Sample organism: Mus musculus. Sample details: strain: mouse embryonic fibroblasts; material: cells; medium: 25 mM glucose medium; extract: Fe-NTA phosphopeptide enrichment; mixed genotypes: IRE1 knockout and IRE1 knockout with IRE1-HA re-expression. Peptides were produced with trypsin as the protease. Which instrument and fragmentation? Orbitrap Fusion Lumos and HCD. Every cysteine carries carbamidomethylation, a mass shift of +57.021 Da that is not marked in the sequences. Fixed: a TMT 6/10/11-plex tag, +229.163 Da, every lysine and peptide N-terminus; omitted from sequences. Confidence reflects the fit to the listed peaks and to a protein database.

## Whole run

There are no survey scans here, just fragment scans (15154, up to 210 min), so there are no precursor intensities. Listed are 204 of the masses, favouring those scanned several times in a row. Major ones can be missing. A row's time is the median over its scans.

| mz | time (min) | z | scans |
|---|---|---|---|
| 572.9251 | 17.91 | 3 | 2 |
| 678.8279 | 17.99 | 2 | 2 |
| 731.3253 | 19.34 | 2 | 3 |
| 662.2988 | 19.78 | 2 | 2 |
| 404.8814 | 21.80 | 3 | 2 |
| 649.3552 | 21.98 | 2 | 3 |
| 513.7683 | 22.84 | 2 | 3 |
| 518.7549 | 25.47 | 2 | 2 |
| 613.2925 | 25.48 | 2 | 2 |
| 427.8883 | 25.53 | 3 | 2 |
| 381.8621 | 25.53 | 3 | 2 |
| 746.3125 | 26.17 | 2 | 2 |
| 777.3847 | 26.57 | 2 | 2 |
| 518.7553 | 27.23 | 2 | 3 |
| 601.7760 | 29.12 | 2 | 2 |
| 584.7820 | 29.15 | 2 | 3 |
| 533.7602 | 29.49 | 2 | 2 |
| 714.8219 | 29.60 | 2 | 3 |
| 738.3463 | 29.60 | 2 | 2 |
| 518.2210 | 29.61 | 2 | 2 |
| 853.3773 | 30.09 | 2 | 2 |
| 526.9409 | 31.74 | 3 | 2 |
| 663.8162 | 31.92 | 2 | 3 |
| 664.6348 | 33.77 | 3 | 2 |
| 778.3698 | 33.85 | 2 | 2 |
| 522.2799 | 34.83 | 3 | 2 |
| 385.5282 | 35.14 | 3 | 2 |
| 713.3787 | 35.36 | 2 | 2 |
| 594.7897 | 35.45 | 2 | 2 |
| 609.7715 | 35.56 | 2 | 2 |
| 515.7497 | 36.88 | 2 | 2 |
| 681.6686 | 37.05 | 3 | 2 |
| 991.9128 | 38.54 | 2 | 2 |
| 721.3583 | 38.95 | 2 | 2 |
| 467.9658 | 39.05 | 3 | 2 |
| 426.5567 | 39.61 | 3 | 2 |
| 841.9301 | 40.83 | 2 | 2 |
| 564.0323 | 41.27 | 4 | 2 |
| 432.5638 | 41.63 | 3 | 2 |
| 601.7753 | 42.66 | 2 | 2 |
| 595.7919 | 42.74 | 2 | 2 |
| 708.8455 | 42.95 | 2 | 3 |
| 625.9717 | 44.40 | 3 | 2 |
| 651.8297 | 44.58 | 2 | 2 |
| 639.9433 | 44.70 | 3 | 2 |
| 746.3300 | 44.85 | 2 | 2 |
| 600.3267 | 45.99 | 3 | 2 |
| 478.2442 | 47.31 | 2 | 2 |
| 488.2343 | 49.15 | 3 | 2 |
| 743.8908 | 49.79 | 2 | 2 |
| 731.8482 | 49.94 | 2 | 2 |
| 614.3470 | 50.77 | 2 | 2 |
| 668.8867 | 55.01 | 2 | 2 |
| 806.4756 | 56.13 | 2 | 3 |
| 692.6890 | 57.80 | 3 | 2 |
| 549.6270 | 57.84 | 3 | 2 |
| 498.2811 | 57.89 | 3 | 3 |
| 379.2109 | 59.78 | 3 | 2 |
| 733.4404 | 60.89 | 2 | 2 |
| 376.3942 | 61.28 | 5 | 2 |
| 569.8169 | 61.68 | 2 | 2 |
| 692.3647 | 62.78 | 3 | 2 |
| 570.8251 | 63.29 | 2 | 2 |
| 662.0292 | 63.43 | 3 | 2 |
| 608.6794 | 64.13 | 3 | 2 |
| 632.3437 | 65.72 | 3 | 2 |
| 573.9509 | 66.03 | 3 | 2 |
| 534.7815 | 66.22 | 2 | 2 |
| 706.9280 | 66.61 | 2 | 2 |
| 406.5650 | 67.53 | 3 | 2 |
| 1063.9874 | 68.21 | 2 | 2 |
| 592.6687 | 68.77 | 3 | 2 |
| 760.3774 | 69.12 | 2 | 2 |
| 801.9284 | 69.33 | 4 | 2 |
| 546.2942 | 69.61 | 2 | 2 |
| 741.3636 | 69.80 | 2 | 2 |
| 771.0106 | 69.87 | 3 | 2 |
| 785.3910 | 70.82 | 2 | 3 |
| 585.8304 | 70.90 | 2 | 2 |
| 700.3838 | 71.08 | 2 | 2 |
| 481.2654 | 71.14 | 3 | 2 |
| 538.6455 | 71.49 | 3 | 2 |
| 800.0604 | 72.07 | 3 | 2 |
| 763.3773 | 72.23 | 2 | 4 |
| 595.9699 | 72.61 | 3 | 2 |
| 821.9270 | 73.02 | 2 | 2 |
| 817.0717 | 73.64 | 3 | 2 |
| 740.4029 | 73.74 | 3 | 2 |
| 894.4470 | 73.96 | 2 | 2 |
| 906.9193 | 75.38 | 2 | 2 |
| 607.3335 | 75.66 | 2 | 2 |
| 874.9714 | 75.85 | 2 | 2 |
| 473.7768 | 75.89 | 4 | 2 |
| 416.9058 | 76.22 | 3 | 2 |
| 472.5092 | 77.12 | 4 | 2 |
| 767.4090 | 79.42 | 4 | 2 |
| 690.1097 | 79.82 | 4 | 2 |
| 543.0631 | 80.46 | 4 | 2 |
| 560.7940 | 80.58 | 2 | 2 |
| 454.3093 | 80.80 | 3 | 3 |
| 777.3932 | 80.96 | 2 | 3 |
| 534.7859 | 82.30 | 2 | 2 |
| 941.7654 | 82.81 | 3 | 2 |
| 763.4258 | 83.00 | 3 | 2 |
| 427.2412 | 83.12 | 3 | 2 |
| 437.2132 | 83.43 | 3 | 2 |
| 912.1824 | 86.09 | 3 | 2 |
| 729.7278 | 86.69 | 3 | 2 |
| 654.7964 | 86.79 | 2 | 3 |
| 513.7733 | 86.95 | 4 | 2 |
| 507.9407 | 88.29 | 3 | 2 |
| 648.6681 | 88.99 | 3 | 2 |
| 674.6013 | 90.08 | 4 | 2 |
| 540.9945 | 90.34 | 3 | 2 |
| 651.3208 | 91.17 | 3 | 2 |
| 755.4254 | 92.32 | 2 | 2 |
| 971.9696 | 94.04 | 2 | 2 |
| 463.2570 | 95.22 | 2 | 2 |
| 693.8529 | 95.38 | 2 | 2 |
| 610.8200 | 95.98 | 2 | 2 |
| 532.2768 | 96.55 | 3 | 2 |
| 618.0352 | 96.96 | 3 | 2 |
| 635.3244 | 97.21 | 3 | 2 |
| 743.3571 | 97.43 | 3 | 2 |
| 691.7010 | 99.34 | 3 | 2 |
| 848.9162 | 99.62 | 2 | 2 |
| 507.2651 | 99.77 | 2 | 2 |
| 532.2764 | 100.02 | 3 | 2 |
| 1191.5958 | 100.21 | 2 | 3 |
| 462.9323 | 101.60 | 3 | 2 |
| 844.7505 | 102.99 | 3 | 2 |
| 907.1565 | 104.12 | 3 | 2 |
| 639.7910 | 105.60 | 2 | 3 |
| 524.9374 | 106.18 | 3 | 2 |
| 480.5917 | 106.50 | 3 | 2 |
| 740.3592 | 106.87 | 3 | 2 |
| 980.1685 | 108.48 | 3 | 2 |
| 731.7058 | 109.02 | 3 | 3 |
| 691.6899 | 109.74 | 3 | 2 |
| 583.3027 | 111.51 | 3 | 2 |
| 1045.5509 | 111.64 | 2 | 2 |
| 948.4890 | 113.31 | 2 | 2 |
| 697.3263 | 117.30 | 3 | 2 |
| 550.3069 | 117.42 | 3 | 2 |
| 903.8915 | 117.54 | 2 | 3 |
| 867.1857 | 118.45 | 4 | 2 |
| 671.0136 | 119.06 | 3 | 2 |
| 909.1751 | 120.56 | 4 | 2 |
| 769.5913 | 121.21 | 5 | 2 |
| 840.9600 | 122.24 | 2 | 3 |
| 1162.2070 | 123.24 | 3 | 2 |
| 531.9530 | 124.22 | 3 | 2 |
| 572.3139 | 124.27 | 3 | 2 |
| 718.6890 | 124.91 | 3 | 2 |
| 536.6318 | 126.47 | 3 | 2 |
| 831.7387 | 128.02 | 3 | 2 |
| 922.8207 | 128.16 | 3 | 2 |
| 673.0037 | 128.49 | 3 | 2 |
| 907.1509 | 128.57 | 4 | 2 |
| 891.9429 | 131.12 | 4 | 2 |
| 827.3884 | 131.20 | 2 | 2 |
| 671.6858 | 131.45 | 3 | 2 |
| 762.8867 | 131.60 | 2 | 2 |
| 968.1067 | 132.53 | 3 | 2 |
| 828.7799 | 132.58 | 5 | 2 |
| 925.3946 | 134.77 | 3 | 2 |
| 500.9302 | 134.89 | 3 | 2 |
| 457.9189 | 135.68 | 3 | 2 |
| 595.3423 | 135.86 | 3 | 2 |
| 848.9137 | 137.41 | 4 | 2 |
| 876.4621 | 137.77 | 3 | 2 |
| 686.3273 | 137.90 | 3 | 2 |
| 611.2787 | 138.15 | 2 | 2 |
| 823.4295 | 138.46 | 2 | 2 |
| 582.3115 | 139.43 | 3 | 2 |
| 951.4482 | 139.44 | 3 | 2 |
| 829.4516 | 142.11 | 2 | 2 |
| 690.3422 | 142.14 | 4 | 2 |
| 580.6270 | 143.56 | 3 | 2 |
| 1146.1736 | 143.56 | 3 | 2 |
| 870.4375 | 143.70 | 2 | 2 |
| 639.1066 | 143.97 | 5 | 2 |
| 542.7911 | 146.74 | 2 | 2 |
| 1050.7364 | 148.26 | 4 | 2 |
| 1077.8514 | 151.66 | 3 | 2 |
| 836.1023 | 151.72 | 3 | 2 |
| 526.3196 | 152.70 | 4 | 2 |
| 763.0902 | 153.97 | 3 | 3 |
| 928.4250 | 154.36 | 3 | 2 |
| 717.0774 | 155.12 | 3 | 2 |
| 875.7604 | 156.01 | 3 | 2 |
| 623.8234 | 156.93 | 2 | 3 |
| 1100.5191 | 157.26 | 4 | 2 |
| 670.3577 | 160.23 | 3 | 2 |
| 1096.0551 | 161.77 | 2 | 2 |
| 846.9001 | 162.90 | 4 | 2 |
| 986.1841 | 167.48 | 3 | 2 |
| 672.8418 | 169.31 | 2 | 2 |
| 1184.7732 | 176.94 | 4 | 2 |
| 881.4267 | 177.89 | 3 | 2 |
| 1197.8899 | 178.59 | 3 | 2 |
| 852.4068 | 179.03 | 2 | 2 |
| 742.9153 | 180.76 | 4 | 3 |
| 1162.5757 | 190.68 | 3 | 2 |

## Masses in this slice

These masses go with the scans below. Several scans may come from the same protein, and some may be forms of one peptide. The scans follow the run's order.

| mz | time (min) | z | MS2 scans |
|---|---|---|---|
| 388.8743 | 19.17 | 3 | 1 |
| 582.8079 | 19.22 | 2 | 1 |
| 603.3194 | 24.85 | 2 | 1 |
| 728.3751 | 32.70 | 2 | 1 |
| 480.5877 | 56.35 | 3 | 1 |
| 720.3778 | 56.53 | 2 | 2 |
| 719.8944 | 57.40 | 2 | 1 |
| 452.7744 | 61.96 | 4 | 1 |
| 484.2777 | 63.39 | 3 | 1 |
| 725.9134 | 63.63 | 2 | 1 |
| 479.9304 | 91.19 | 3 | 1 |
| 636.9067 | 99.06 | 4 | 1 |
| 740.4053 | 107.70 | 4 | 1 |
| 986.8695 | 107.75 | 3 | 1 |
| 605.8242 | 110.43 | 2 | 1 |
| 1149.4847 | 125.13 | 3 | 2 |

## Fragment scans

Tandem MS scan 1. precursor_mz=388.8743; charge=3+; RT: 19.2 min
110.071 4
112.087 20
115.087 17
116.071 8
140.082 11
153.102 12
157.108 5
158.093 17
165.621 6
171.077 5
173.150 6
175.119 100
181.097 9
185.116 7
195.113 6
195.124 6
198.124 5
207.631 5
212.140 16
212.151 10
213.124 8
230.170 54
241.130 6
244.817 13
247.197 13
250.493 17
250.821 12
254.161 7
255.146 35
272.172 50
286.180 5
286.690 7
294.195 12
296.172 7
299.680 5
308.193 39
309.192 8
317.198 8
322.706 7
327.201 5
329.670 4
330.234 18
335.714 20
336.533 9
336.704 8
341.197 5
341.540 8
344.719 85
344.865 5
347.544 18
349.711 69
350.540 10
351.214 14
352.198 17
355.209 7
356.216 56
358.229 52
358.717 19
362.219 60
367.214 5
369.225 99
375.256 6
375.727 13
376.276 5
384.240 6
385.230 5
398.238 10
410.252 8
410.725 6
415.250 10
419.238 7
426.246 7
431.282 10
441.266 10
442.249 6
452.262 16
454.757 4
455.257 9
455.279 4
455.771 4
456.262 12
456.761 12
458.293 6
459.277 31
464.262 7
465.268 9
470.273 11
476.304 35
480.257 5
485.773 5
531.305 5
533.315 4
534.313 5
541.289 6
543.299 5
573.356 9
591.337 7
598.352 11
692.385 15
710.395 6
Top candidate: QTRT[+79.9663]PPR
Estimated probability: 99%
Close rivals: none
Fragment ions:
175.119  y1
369.225  y3
349.711  b4-H3PO4^2
356.216  p-H3PO4^3
230.170  intact tag
358.229  b1
272.172  y2
308.193  b3^2
255.146  y2-NH3
459.277  b2
112.087  imm R-NH3
330.234  a1
158.093  y1-NH3
352.198  y3-NH3
452.262  y4-H3PO4
351.214  y3-H2O
598.352  b3-NH3
441.266  b2-H2O
398.238  b5-H3PO4^2
431.282  a2
185.116  y3^2
254.161  y2-H2O
355.209  y6-H3PO4^2
195.113  int PP
442.249  b2-NH3
157.108  y1-H2O
299.680  b3-NH3^2

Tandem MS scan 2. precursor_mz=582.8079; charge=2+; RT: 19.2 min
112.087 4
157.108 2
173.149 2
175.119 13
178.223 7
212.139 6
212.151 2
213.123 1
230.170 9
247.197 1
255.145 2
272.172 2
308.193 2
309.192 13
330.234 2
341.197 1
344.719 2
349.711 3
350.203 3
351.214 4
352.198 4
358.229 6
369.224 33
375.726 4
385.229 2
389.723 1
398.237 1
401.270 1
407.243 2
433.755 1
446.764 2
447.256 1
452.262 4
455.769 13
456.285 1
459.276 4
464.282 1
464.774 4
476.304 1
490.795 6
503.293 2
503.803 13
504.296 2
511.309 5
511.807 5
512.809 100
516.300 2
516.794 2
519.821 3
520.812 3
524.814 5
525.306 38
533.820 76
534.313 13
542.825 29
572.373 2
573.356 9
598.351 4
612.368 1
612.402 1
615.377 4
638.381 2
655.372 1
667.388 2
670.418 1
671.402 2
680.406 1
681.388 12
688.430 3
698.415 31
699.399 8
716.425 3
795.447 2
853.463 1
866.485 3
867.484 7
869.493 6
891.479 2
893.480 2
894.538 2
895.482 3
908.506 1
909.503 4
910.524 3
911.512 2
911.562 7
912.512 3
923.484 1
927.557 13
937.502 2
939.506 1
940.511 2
The same neutral mass as scan 1, at another charge and at about the same time. Recurring here: scan 1's b1, b2, y1, y2 and y3.
Top candidate: QTRT[+79.9663]PPR
Estimated probability: 99%
Close rivals: none
Fragment ions:
533.820  p-H3PO4^2
369.224  y3
698.415  b4-H3PO4
175.119  y1
230.170  intact tag
358.229  b1
598.351  b3-NH3
351.214  y3-H2O
112.087  imm R-NH3
615.377  b3
459.276  b2
452.262  y4-H3PO4
352.198  y3-NH3
349.711  b4-H3PO4^2
272.172  y2
330.234  a1
157.108  y1-H2O
255.145  y2-NH3
446.764  b6-H3PO4^2
398.237  b5-H3PO4^2

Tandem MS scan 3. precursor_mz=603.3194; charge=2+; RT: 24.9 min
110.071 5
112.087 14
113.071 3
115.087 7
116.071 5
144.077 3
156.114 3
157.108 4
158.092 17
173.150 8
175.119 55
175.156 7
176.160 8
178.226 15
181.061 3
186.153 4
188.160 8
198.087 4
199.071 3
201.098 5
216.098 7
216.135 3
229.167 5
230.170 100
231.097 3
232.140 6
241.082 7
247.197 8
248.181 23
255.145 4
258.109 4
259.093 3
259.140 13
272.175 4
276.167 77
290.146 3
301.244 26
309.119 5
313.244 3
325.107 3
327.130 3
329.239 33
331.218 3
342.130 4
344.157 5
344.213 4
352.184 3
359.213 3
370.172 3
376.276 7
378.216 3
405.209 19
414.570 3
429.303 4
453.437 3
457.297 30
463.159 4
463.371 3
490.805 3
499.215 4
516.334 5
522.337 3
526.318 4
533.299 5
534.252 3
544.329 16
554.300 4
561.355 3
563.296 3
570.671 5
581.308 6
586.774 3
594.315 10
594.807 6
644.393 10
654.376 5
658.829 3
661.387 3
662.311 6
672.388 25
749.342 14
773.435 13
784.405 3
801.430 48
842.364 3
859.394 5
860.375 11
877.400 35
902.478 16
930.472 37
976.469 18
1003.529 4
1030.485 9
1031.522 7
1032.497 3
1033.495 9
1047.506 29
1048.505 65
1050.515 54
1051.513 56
Top candidate: VQSQEETR
Estimated probability: 99%
Close rivals: none
Fragment ions:
230.170  intact tag
276.167  y2
175.119  y1
801.430  b5
930.472  b6
877.400  y7
329.239  b1
457.297  b2
301.244  a1
672.388  b4
405.209  y3
158.092  y1-NH3
902.478  a6
544.329  b3
749.342  y6
112.087  imm R-NH3
773.435  a5
259.140  y2-NH3
860.375  y7-NH3
644.393  a4
594.315  p-H2O^2
216.098  int QS
241.082  int EE-H2O
1031.522  b7
662.311  y5
594.807  p-NH3^2
654.376  b4-H2O
344.157  int QSQ
516.334  a3
859.394  y7-H2O
429.303  a2
258.109  int QE
157.108  y1-H2O
526.318  b3-H2O
198.087  int QS-H2O
1003.529  a7
534.252  y4
784.405  b5-NH3
231.097  int ET
259.093  int EE

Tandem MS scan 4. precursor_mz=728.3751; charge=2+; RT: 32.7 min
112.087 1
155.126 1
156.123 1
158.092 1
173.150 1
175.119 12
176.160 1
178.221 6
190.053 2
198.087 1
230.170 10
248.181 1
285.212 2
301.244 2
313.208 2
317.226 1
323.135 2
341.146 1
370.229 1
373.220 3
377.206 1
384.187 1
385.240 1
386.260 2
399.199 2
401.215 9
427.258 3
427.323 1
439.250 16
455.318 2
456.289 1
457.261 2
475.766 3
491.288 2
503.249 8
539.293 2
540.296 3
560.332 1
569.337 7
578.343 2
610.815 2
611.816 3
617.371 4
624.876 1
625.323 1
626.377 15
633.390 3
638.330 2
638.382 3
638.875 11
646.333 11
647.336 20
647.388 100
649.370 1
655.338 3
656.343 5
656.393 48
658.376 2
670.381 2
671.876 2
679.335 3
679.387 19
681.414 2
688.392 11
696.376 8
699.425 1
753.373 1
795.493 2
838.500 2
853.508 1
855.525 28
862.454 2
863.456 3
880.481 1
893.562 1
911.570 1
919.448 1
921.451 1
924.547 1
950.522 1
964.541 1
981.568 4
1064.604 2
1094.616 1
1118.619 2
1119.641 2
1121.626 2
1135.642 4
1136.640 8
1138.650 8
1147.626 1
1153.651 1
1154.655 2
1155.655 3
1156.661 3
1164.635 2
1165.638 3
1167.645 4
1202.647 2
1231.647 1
Top candidate: M[+15.9949]GS[+79.9663]PKPER
Estimated probability: 99%
Close rivals: none
Fragment ions:
855.525  y5
679.387  p-H3PO4^2
175.119  y1
230.170  intact tag
401.215  y3
503.249  b3-H3PO4
696.376  p-CH4SO^2
981.568  y7-H3PO4
838.500  y5-NH3
491.288  y7-H3PO4^2
384.187  y3-NH3
370.229  b2-CH4SO
377.206  b1
158.092  y1-NH3
112.087  imm R-NH3
924.547  y6-H3PO4

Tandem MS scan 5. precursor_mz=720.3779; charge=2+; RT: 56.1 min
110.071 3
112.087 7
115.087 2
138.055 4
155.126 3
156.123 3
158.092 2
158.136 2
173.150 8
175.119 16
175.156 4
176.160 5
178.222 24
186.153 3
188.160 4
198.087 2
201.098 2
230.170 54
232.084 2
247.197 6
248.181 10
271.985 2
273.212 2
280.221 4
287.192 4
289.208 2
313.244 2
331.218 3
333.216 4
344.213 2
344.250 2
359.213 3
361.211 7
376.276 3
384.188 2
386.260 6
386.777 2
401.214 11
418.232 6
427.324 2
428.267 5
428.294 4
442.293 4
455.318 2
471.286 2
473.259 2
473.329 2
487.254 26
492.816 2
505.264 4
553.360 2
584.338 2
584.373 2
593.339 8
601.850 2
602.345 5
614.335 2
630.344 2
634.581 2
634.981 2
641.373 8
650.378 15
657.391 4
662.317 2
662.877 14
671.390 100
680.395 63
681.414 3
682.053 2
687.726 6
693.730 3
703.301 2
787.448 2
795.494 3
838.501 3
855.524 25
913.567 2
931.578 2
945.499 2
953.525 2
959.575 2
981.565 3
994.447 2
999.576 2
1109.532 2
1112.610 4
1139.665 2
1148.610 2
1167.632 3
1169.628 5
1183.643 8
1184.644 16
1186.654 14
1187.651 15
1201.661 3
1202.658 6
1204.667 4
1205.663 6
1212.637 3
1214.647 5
Against scan 4, this peptide measures about 15.99 Da lighter. The peaks in common include scan 4's y1, y3 and y5. Shifted by that mass: scan 4's b1 to 361.211.
Top candidate: MGS[+79.9663]PKPER
Estimated probability: 95%
Close rivals: none
Fragment ions:
671.390  p-H3PO4^2
230.170  intact tag
487.254  b3-H3PO4
855.524  y5
175.119  y1
401.214  y3
112.087  imm R-NH3
361.211  b1
418.232  b2
428.267  y5^2
333.216  a1
981.565  y7-H3PO4
681.414  int PKPE
838.501  y5-NH3
158.092  y1-NH3
384.188  y3-NH3
584.338  b7-H3PO4^2
471.286  b5-H3PO4^2

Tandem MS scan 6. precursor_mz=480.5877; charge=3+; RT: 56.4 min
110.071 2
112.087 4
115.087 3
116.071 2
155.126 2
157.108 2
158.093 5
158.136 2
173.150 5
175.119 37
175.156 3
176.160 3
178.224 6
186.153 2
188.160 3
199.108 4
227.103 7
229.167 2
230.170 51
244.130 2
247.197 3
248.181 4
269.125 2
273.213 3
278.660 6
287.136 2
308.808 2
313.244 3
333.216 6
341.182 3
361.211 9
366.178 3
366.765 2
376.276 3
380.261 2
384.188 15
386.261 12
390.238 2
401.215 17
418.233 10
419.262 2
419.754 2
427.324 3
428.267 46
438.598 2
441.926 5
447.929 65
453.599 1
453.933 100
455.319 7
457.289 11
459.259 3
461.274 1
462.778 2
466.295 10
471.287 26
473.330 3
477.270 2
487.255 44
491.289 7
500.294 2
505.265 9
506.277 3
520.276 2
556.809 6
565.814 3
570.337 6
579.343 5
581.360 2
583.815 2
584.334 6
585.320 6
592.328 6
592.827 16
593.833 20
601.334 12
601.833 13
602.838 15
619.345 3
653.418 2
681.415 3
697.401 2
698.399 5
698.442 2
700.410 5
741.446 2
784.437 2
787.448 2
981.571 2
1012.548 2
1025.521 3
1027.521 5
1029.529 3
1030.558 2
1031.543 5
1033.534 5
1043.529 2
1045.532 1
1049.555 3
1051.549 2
The same neutral mass as scan 5, at another charge and at about the same time. The peaks in common include that scan's b1, b2, y1, y3 and y5^2.
Top candidate: MGS[+79.9663]PKPER
Estimated probability: 99%
Close rivals: none
Fragment ions:
447.929  p-H3PO4^3
230.170  intact tag
428.267  y5^2
487.255  b3-H3PO4
175.119  y1
471.287  b5-H3PO4^2
401.215  y3
384.188  y3-NH3
418.233  b2
361.211  b1
491.289  y7-H3PO4^2
584.334  b7-H3PO4^2
333.216  a1
158.093  y1-NH3
112.087  imm R-NH3
681.415  int PKPE
462.778  y6-H3PO4^2
520.276  b5^2
981.571  y7-H3PO4
390.238  a2
741.446  y4-NH3
287.136  y2-NH3
419.754  y5-NH3^2
157.108  y1-H2O
419.262  y5-H2O^2

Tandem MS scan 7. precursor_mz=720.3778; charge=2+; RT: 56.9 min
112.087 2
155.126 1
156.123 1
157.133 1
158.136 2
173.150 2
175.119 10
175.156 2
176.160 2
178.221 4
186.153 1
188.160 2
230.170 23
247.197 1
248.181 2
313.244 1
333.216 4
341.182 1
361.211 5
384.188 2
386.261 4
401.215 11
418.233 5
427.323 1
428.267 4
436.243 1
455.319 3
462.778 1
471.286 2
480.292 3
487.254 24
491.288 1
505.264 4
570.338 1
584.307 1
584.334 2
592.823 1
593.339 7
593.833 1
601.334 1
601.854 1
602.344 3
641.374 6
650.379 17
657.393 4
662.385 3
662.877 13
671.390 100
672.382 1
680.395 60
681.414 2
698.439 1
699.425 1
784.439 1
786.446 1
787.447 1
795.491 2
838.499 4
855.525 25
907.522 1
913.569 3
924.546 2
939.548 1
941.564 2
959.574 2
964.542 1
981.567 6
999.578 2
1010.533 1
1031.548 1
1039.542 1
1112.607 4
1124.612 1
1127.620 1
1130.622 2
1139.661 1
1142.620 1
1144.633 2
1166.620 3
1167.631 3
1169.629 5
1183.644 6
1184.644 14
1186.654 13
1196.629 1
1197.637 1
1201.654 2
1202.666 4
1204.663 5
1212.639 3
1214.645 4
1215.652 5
Same precursor as scan 5. Shared peaks include that scan's b1, b2, y1, y3, y5 and y5^2.
Top candidate: MGS[+79.9663]PKPER
Estimated probability: 99%
Close rivals: none
Fragment ions:
671.390  p-H3PO4^2
855.525  y5
487.254  b3-H3PO4
230.170  intact tag
401.215  y3
175.119  y1
981.567  y7-H3PO4
361.211  b1
418.233  b2
428.267  y5^2
333.216  a1
838.499  y5-NH3
455.319  int PK
681.414  int PKPE
941.564  b5-H3PO4
924.546  y6-H3PO4
112.087  imm R-NH3
384.188  y3-NH3
584.334  b7-H3PO4^2
471.286  b5-H3PO4^2
491.288  y7-H3PO4^2
584.307  b4-H3PO4
427.323  int PK-CO
1039.542  b5
462.778  y6-H3PO4^2

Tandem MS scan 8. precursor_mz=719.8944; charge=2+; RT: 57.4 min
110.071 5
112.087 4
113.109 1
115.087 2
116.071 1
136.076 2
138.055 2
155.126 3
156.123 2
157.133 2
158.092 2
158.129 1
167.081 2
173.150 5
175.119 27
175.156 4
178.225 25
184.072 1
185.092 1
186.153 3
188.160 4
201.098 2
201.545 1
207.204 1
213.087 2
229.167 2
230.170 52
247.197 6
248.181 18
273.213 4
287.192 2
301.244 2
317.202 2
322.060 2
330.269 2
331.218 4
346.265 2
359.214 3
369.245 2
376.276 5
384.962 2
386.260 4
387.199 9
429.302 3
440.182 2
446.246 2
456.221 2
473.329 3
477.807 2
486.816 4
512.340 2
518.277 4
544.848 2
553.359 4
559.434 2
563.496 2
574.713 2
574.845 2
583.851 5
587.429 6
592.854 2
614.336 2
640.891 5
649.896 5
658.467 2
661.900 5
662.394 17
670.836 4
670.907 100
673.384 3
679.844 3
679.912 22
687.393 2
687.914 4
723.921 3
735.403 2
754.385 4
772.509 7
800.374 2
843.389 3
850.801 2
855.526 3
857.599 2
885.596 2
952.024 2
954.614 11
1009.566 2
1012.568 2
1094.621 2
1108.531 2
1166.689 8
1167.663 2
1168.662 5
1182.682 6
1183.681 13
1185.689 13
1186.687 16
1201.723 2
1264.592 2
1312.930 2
Top candidate: KANLS[+79.9663]PDR
Estimated probability: 99%
Close rivals: none
Fragment ions:
670.907  p-H3PO4^2
230.170  intact tag
175.119  y1
954.614  b5-H3PO4
387.199  y3
1166.689  b7-H3PO4
772.509  b3
587.429  b1
583.851  b7-H3PO4^2
112.087  imm R-NH3
754.385  y7-H3PO4
857.599  a4
158.092  y1-NH3
559.434  a1
456.221  y4-H3PO4
658.467  b2
885.596  b4
477.807  b5-H3PO4^2

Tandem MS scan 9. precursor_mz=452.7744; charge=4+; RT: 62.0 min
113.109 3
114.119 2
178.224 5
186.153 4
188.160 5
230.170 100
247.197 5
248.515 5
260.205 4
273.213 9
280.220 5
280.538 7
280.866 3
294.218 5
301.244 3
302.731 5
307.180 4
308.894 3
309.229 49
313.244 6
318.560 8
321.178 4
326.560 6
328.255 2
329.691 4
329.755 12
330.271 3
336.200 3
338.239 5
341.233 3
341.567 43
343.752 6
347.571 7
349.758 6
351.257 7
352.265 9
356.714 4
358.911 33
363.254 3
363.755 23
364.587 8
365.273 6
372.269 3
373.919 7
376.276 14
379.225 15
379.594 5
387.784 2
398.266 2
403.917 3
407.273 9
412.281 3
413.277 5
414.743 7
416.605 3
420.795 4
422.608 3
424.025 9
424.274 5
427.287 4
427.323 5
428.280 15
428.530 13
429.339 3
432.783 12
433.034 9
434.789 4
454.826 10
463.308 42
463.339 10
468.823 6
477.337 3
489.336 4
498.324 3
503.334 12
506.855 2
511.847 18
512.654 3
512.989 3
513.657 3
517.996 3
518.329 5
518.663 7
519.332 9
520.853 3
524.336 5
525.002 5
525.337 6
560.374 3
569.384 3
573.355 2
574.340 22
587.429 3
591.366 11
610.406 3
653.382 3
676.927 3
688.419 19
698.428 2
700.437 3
Top candidate: KRPLS[+79.9663]PQSK
Estimated probability: 99%
Close rivals: none
Fragment ions:
230.170  intact tag
463.308  y2
363.755  b2-NH3^2
574.340  y3-NH3
688.419  y4
511.847  b5-H3PO4^2
379.225  y5-H3PO4^2
428.280  p-H3PO4^4
376.276  y1
428.530  p-H3PO4^4 M+1
591.366  y3
318.560  b4^3
468.823  b4-NH3^2
248.515  b2^3
294.218  b1^2
420.795  b3^2
477.337  b4^2
336.200  y4-NH3^2
372.269  b2^2
560.374  b6-H3PO4^2
280.866  b3^3
412.281  b3-NH3^2
587.429  b1
573.355  y3-H2O

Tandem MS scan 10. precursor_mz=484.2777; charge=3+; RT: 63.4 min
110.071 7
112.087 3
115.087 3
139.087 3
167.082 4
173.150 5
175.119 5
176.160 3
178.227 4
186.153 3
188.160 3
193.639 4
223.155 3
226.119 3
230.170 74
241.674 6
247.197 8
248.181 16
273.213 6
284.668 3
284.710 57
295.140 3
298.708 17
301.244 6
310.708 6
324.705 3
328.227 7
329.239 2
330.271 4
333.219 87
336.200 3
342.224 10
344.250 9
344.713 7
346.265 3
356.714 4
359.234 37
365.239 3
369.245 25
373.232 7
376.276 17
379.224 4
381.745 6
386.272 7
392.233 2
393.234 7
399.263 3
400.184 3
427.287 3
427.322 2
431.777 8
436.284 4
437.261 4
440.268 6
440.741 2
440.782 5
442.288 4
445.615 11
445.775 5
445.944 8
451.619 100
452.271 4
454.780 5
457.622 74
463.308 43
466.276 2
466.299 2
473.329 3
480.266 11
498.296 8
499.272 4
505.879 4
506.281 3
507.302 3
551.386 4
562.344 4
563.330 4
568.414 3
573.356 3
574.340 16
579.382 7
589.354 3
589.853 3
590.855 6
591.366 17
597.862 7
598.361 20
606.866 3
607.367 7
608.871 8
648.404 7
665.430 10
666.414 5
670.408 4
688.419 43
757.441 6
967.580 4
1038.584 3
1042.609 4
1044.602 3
Against scan 9, the neutral mass is about 357.26 Da lighter. The peaks in common include scan 9's y1, y2, y3 and y4. Moved by the same mass, divided by the ion's charge: that scan's b2^2 to 193.639 (b1^2 here), b4^2 to 298.708 (b3^2 here).
Top candidate: RPLS[+79.9663]PQSK
Estimated probability: 99%
Close rivals: none
Fragment ions:
451.619  p-H3PO4^3
333.219  b4-H3PO4^2
230.170  intact tag
463.308  y2
688.419  y4
298.708  b3^2
591.366  y3
376.276  y1
574.340  y3-NH3
665.430  b4-H3PO4
344.713  y4^2
579.382  b3-NH3
386.272  b1
381.745  b5-H3PO4^2
757.441  y5-H3PO4
445.775  b6-H3PO4^2
193.639  b1^2
379.224  y5-H3PO4^2
670.408  y4-H2O
967.580  y7-H3PO4
573.356  y3-H2O
223.155  y2-H2O^2
568.414  a3
112.087  imm R-NH3
336.200  y4-NH3^2
466.299  b2-NH3

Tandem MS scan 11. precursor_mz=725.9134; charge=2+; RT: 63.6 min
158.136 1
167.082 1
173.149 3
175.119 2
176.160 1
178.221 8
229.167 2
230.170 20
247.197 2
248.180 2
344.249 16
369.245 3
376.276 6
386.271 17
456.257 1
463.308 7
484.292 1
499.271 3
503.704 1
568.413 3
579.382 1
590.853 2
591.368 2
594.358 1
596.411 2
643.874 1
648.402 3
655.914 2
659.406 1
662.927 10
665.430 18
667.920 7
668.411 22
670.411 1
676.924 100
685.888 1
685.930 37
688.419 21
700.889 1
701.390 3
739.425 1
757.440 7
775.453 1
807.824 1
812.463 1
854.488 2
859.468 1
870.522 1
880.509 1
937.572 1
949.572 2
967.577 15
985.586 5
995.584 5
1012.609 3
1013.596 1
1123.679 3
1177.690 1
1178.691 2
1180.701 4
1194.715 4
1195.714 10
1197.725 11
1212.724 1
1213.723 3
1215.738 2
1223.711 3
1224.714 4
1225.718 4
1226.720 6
The same neutral mass as scan 10, in a different charge state and at about the same time. Shared peaks include that scan's b1, y1, y2, y3 and y4.
Top candidate: RPLS[+79.9663]PQSK
Estimated probability: 99%
Close rivals: none
Fragment ions:
676.924  p-H3PO4^2
688.419  y4
230.170  intact tag
665.430  b4-H3PO4
386.271  b1
967.577  y7-H3PO4
757.440  y5-H3PO4
463.308  y2
376.276  y1
568.413  a3
591.368  y3
596.411  b3
870.522  y6-H3PO4
579.382  b3-NH3
484.292  y7-H3PO4^2
670.411  y4-H2O

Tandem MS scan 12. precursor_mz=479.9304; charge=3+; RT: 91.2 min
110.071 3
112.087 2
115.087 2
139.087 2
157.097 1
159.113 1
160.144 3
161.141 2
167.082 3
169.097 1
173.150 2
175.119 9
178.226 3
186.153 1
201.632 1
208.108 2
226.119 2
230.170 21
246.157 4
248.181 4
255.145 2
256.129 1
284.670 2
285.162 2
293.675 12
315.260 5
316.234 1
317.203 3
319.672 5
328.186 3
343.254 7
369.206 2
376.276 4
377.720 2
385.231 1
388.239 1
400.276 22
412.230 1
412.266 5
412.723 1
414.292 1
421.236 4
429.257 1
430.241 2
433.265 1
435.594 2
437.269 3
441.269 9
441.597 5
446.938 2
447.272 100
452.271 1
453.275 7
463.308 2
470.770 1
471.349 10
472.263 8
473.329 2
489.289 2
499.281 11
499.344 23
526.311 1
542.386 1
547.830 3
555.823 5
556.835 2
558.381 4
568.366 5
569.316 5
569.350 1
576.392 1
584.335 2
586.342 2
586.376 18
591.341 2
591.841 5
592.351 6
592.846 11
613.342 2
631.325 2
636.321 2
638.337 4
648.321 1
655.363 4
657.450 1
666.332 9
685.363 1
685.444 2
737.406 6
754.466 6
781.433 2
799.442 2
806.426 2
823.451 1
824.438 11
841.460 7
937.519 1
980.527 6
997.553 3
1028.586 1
Top candidate: LGVSVS[+79.9663]PSRAR
Estimated probability: 99%
Close rivals: none
Fragment ions:
447.272  p-H3PO4^3
499.344  b3
400.276  b2
230.170  intact tag
586.376  b4
293.675  y5^2
499.281  y10-H3PO4^2
471.349  a3
175.119  y1
472.263  y4-NH3
841.460  y8-H3PO4
343.254  b1
754.466  b6-H3PO4
569.316  y5-NH3
315.260  a1
568.366  b4-H2O
558.381  a4
246.157  y2
421.236  y8-H3PO4^2
655.363  y6-H3PO4
547.830  b9-H3PO4^2
997.553  y10-H3PO4
328.186  y6-H3PO4^2
377.720  y7-H3PO4^2
586.342  y5
285.162  y5-NH3^2
112.087  imm R-NH3
685.444  b5
284.670  y5-H2O^2
489.289  y4
470.770  y9-H3PO4^2
657.450  a5
157.097  int GV
412.230  int PSRA
385.231  y3-NH3
201.632  y3^2

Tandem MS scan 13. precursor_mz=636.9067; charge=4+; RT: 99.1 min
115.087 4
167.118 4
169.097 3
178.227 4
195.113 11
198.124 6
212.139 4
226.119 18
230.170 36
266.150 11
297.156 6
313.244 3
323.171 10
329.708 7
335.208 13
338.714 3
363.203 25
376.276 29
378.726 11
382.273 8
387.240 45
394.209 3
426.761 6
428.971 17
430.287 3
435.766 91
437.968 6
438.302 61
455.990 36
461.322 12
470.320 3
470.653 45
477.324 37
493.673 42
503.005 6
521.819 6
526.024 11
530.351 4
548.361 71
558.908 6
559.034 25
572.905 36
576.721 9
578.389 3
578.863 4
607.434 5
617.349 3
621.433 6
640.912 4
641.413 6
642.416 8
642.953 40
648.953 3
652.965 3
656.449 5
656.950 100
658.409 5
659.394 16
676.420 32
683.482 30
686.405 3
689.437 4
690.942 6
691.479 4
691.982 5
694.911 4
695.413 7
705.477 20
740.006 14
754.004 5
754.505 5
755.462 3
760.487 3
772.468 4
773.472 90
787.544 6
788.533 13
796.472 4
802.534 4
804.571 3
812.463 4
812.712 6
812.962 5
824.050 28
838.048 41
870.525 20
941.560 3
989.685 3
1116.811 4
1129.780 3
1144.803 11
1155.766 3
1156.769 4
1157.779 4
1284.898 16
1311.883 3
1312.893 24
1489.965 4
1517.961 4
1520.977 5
Top candidate: SIKKPAPPPAPPQATK
Estimated probability: 99%
Close rivals: none
Fragment ions:
656.950  b6^2
435.766  y6^2
773.472  y5
548.361  y3
438.302  b6^3
470.653  b7^3
387.240  y5^2
838.048  b10^2
477.324  y2
230.170  intact tag
572.905  b4^2
676.420  y4
376.276  y1
363.203  int PAPP
559.034  b10^3
1312.893  b6
870.525  y6
705.477  b7^2
226.119  int PQ
1284.898  a6
659.394  y4-NH3
195.113  int PP
1144.803  b4
378.726  y5-NH3^2
266.150  int PAP
323.171  int PPQ
382.273  b4^3
329.708  y4-H2O^2
426.761  y6-H2O^2
621.433  b5^2
198.124  int PQ-CO
297.156  int PQA
787.544  b3
503.005  b8^3
754.505  b8^2 M+1
754.004  b8^2
658.409  y4-H2O
802.534  b9^2
167.118  int PP-CO
1489.965  b8-NH3
1116.811  a4
530.351  y3-H2O
394.209  int APPQ
941.560  y7
755.462  y5-H2O
169.097  int PA
430.287  b2
338.714  y4^2

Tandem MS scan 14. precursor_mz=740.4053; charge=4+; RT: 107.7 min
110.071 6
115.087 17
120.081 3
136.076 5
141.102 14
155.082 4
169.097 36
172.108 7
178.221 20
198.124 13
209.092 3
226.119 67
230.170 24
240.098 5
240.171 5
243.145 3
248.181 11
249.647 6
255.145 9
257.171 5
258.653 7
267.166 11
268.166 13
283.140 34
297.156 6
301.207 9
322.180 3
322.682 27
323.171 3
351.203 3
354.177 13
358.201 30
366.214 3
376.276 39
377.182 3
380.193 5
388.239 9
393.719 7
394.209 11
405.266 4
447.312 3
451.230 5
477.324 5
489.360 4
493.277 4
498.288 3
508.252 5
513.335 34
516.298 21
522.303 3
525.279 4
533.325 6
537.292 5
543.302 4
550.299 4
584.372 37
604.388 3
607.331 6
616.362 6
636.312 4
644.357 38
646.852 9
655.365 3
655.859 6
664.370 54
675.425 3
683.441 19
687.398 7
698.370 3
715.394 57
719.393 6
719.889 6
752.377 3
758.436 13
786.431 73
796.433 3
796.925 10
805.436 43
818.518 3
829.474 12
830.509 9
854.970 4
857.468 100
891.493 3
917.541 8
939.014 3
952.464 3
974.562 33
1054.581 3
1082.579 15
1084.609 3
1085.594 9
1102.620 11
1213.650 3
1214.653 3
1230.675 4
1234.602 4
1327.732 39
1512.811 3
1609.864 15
Top candidate: ASQQAAAPQPAVPGQPQQGSFVAHK
Estimated probability: 99%
Close rivals: none
Fragment ions:
857.468  b7
786.431  b6
226.119  int PQ
715.394  b5
664.370  y10^2
805.436  y13^2
1327.732  y10
376.276  y1
644.357  b4
584.372  y3
169.097  int AP
513.335  y2
283.140  int PGQ
974.562  y7
230.170  intact tag
516.298  b3
683.441  y4
1082.579  b9
1609.864  y13
141.102  int AP-CO
758.436  a6
198.124  int PQ-CO
268.166  int PAV
354.177  int QPQ
829.474  a7
1102.620  y8
394.209  int APQP
796.925  y13-NH3^2
830.509  y5
388.239  b2
301.207  b1
1085.594  y8-NH3
917.541  y6
687.398  a5
616.362  a4
297.156  int APQ
607.331  y9-NH3^2
719.889  y11-NH3^2
719.393  y11-H2O^2
110.071  imm H
655.859  y10-NH3^2
257.171  y2^2
380.193  int PGQP
537.292  y13^3
508.252  int PGQPQ
854.970  y14^2
550.299  int PAVPGQ
493.277  int PQPAV
543.302  y8-NH3^2
155.082  int PG
636.312  int PGQPQQ
1230.675  y9
1084.609  y8-H2O
939.014  y16^2
1214.653  y9-NH3 M+1
655.365  y10-H2O^2
498.288  b3-H2O
1054.581  a9
120.081  imm F
1512.811  y12
323.171  int PQP
1213.650  y9-NH3
698.370  b5-NH3
796.433  y13-H2O^2

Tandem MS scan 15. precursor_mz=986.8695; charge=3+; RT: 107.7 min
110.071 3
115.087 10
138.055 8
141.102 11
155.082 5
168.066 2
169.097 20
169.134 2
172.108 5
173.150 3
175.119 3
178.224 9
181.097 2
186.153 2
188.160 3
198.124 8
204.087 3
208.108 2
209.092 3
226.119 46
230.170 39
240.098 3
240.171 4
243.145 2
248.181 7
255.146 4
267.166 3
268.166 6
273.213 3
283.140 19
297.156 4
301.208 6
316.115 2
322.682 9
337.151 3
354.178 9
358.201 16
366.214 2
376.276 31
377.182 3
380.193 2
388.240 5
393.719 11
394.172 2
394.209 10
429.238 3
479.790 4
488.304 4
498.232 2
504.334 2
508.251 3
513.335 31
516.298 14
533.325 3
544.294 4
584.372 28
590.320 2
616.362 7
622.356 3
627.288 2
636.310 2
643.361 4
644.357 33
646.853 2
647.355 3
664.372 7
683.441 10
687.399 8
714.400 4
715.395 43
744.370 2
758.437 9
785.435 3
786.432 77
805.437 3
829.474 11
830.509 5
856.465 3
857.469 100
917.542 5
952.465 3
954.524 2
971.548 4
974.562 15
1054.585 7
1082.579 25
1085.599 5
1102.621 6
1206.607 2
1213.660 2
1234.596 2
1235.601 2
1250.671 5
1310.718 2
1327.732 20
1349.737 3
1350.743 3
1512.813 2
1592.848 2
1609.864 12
Same neutral mass as scan 14, in a different charge state and at about the same time. Shared peaks include scan 14's y6, y7, y8, y10, y10^2, y12, y13 and y13^2.
Top candidate: ASQQAAAPQPAVPGQPQQGSFVAHK
Estimated probability: 99%
Close rivals: none
Fragment ions:
857.469  b7
786.432  b6
226.119  int PQ
715.395  b5
230.170  intact tag
644.357  b4
376.276  y1
513.335  y2
584.372  y3
1082.579  b9
169.097  int AP
1327.732  y10
283.140  int PGQ
974.562  y7
516.298  b3
1609.864  y13
141.102  int AP-CO
829.474  a7
683.441  y4
394.209  int APQP
354.178  int QPQ
758.437  a6
198.124  int PQ-CO
687.399  a5
616.362  a4
1054.585  a9
664.372  y10^2
268.166  int PAV
301.208  b1
1102.621  y8
1250.671  b11
917.542  y6
830.509  y5
1085.599  y8-NH3
155.082  int PG
388.240  b2
297.156  int APQ
488.304  a3
273.213  a1
1350.743  b12 M+1
110.071  imm H
1349.737  b12
508.251  int PGQPQ
805.437  y13^2
380.193  int PGQP
1310.718  y10-NH3
1512.813  y12
1592.848  y13-NH3
636.310  int PGQPQQ
1213.660  y9-NH3
498.232  int PQQGS
954.524  b8

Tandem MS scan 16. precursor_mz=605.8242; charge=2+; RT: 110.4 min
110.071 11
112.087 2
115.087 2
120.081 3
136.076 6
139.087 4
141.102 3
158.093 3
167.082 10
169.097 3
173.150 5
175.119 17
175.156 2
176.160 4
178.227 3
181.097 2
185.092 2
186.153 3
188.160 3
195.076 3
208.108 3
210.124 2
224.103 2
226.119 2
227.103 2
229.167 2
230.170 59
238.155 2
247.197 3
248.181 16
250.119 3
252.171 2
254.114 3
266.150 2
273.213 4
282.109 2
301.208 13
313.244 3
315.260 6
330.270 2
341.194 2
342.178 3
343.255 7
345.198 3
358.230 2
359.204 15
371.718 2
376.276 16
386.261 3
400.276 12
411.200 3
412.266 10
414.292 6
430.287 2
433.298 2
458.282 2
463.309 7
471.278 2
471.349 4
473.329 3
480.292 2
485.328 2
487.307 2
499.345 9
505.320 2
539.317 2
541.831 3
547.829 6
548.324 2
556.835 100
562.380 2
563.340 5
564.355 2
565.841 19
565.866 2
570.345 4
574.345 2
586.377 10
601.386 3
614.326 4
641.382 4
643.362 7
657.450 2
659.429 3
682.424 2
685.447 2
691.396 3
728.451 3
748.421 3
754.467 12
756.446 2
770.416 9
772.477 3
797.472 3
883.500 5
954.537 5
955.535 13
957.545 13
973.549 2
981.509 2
Compared with scan 12, the neutral mass is about 227.14 Da lighter. Shared peaks include scan 12's b1, b2, b3, b4, b5 and y1. Shifted by that mass: scan 12's y5 to 359.204 (y3 here).
Top candidate: LGVSVS[+79.9663]PSR
Estimated probability: 99%
Close rivals: none
Fragment ions:
556.835  p-H3PO4^2
230.170  intact tag
175.119  y1
359.204  y3
400.276  b2
754.467  b6-H3PO4
586.377  b4
499.345  b3
770.416  y8-H3PO4
343.255  b1
315.260  a1
471.349  a3
614.326  y6-H3PO4
158.093  y1-NH3
342.178  y3-NH3
112.087  imm R-NH3
657.450  a5
685.447  b5
341.194  y3-H2O

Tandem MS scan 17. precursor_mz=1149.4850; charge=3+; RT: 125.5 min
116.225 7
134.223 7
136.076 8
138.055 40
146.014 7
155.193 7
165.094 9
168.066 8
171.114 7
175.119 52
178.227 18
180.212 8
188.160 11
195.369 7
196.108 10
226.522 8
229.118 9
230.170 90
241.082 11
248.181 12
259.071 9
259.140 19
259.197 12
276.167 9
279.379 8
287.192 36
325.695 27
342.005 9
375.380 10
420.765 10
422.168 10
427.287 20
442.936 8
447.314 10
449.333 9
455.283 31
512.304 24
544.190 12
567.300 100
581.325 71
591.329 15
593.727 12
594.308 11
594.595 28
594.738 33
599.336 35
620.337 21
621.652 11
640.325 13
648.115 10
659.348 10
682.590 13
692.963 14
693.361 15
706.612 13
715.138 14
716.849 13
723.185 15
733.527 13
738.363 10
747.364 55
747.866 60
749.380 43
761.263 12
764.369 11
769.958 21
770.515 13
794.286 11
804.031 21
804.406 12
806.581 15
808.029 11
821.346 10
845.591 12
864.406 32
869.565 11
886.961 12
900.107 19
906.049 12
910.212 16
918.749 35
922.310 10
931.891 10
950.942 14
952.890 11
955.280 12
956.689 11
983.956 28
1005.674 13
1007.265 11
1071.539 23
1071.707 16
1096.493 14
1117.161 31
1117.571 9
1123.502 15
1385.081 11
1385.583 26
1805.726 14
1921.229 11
Top candidate: GPAGS[+79.9663]PCEEGDDVEEDGTSDLRDEASSVTR
Estimated probability: 85%
Close rivals: none
Fragment ions:
567.300  y10^2
230.170  intact tag
581.325  b5-H3PO4
747.866  y14^2 M+1
747.364  y14^2
175.119  y1
749.380  y7
287.192  b1
864.406  y8
455.283  b3
512.304  b4
620.337  y6
427.287  a3
259.140  y2-NH3
1096.493  b9-H3PO4
259.197  a1
738.363  y14-H2O^2
276.167  y2

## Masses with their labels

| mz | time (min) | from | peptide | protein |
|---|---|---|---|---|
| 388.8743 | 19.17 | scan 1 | QTRT[+79.9663]PPR | Zc3h18 |
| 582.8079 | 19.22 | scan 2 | QTRT[+79.9663]PPR | Zc3h18 |
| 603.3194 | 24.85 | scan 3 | VQSQEETR | Zc3h18 |
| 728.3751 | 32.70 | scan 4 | M[+15.9949]GS[+79.9663]PKPER | Zc3h18 |
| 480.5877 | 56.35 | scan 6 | MGS[+79.9663]PKPER | Zc3h18 |
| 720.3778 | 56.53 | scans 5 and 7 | MGS[+79.9663]PKPER | Zc3h18 |
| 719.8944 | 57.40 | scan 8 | KANLS[+79.9663]PDR | Zc3h18 |
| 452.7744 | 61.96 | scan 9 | KRPLS[+79.9663]PQSK | Zc3h18 |
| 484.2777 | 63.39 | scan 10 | RPLS[+79.9663]PQSK | Zc3h18 |
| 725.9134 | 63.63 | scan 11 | RPLS[+79.9663]PQSK | Zc3h18 |
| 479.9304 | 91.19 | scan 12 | LGVSVS[+79.9663]PSRAR | Zc3h18 |
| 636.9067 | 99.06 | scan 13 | SIKKPAPPPAPPQATK | Zc3h18 |
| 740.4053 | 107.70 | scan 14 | ASQQAAAPQPAVPGQPQQGSFVAHK | Zc3h18 |
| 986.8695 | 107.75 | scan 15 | ASQQAAAPQPAVPGQPQQGSFVAHK | Zc3h18 |
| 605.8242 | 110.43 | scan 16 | LGVSVS[+79.9663]PSR | Zc3h18 |
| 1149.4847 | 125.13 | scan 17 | GPAGS[+79.9663]PCEEGDDVEEDGTSDLRDEASSVTR | Zc3h18 |

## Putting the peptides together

- Scans 1, 2, 3, 4, 5, 6, 7, 8, 9, 10, 11, 12, 13, 14, 15, 16 and 17: 11 peptides of Zinc finger CCCH domain-containing protein 18 (Zc3h18, Q0P678). These scans cover residues 56-63, 88-117, 525-535, 632-647, 670-676, 786-810, 843-850, 861-868 and 884-892 of its 948 residues.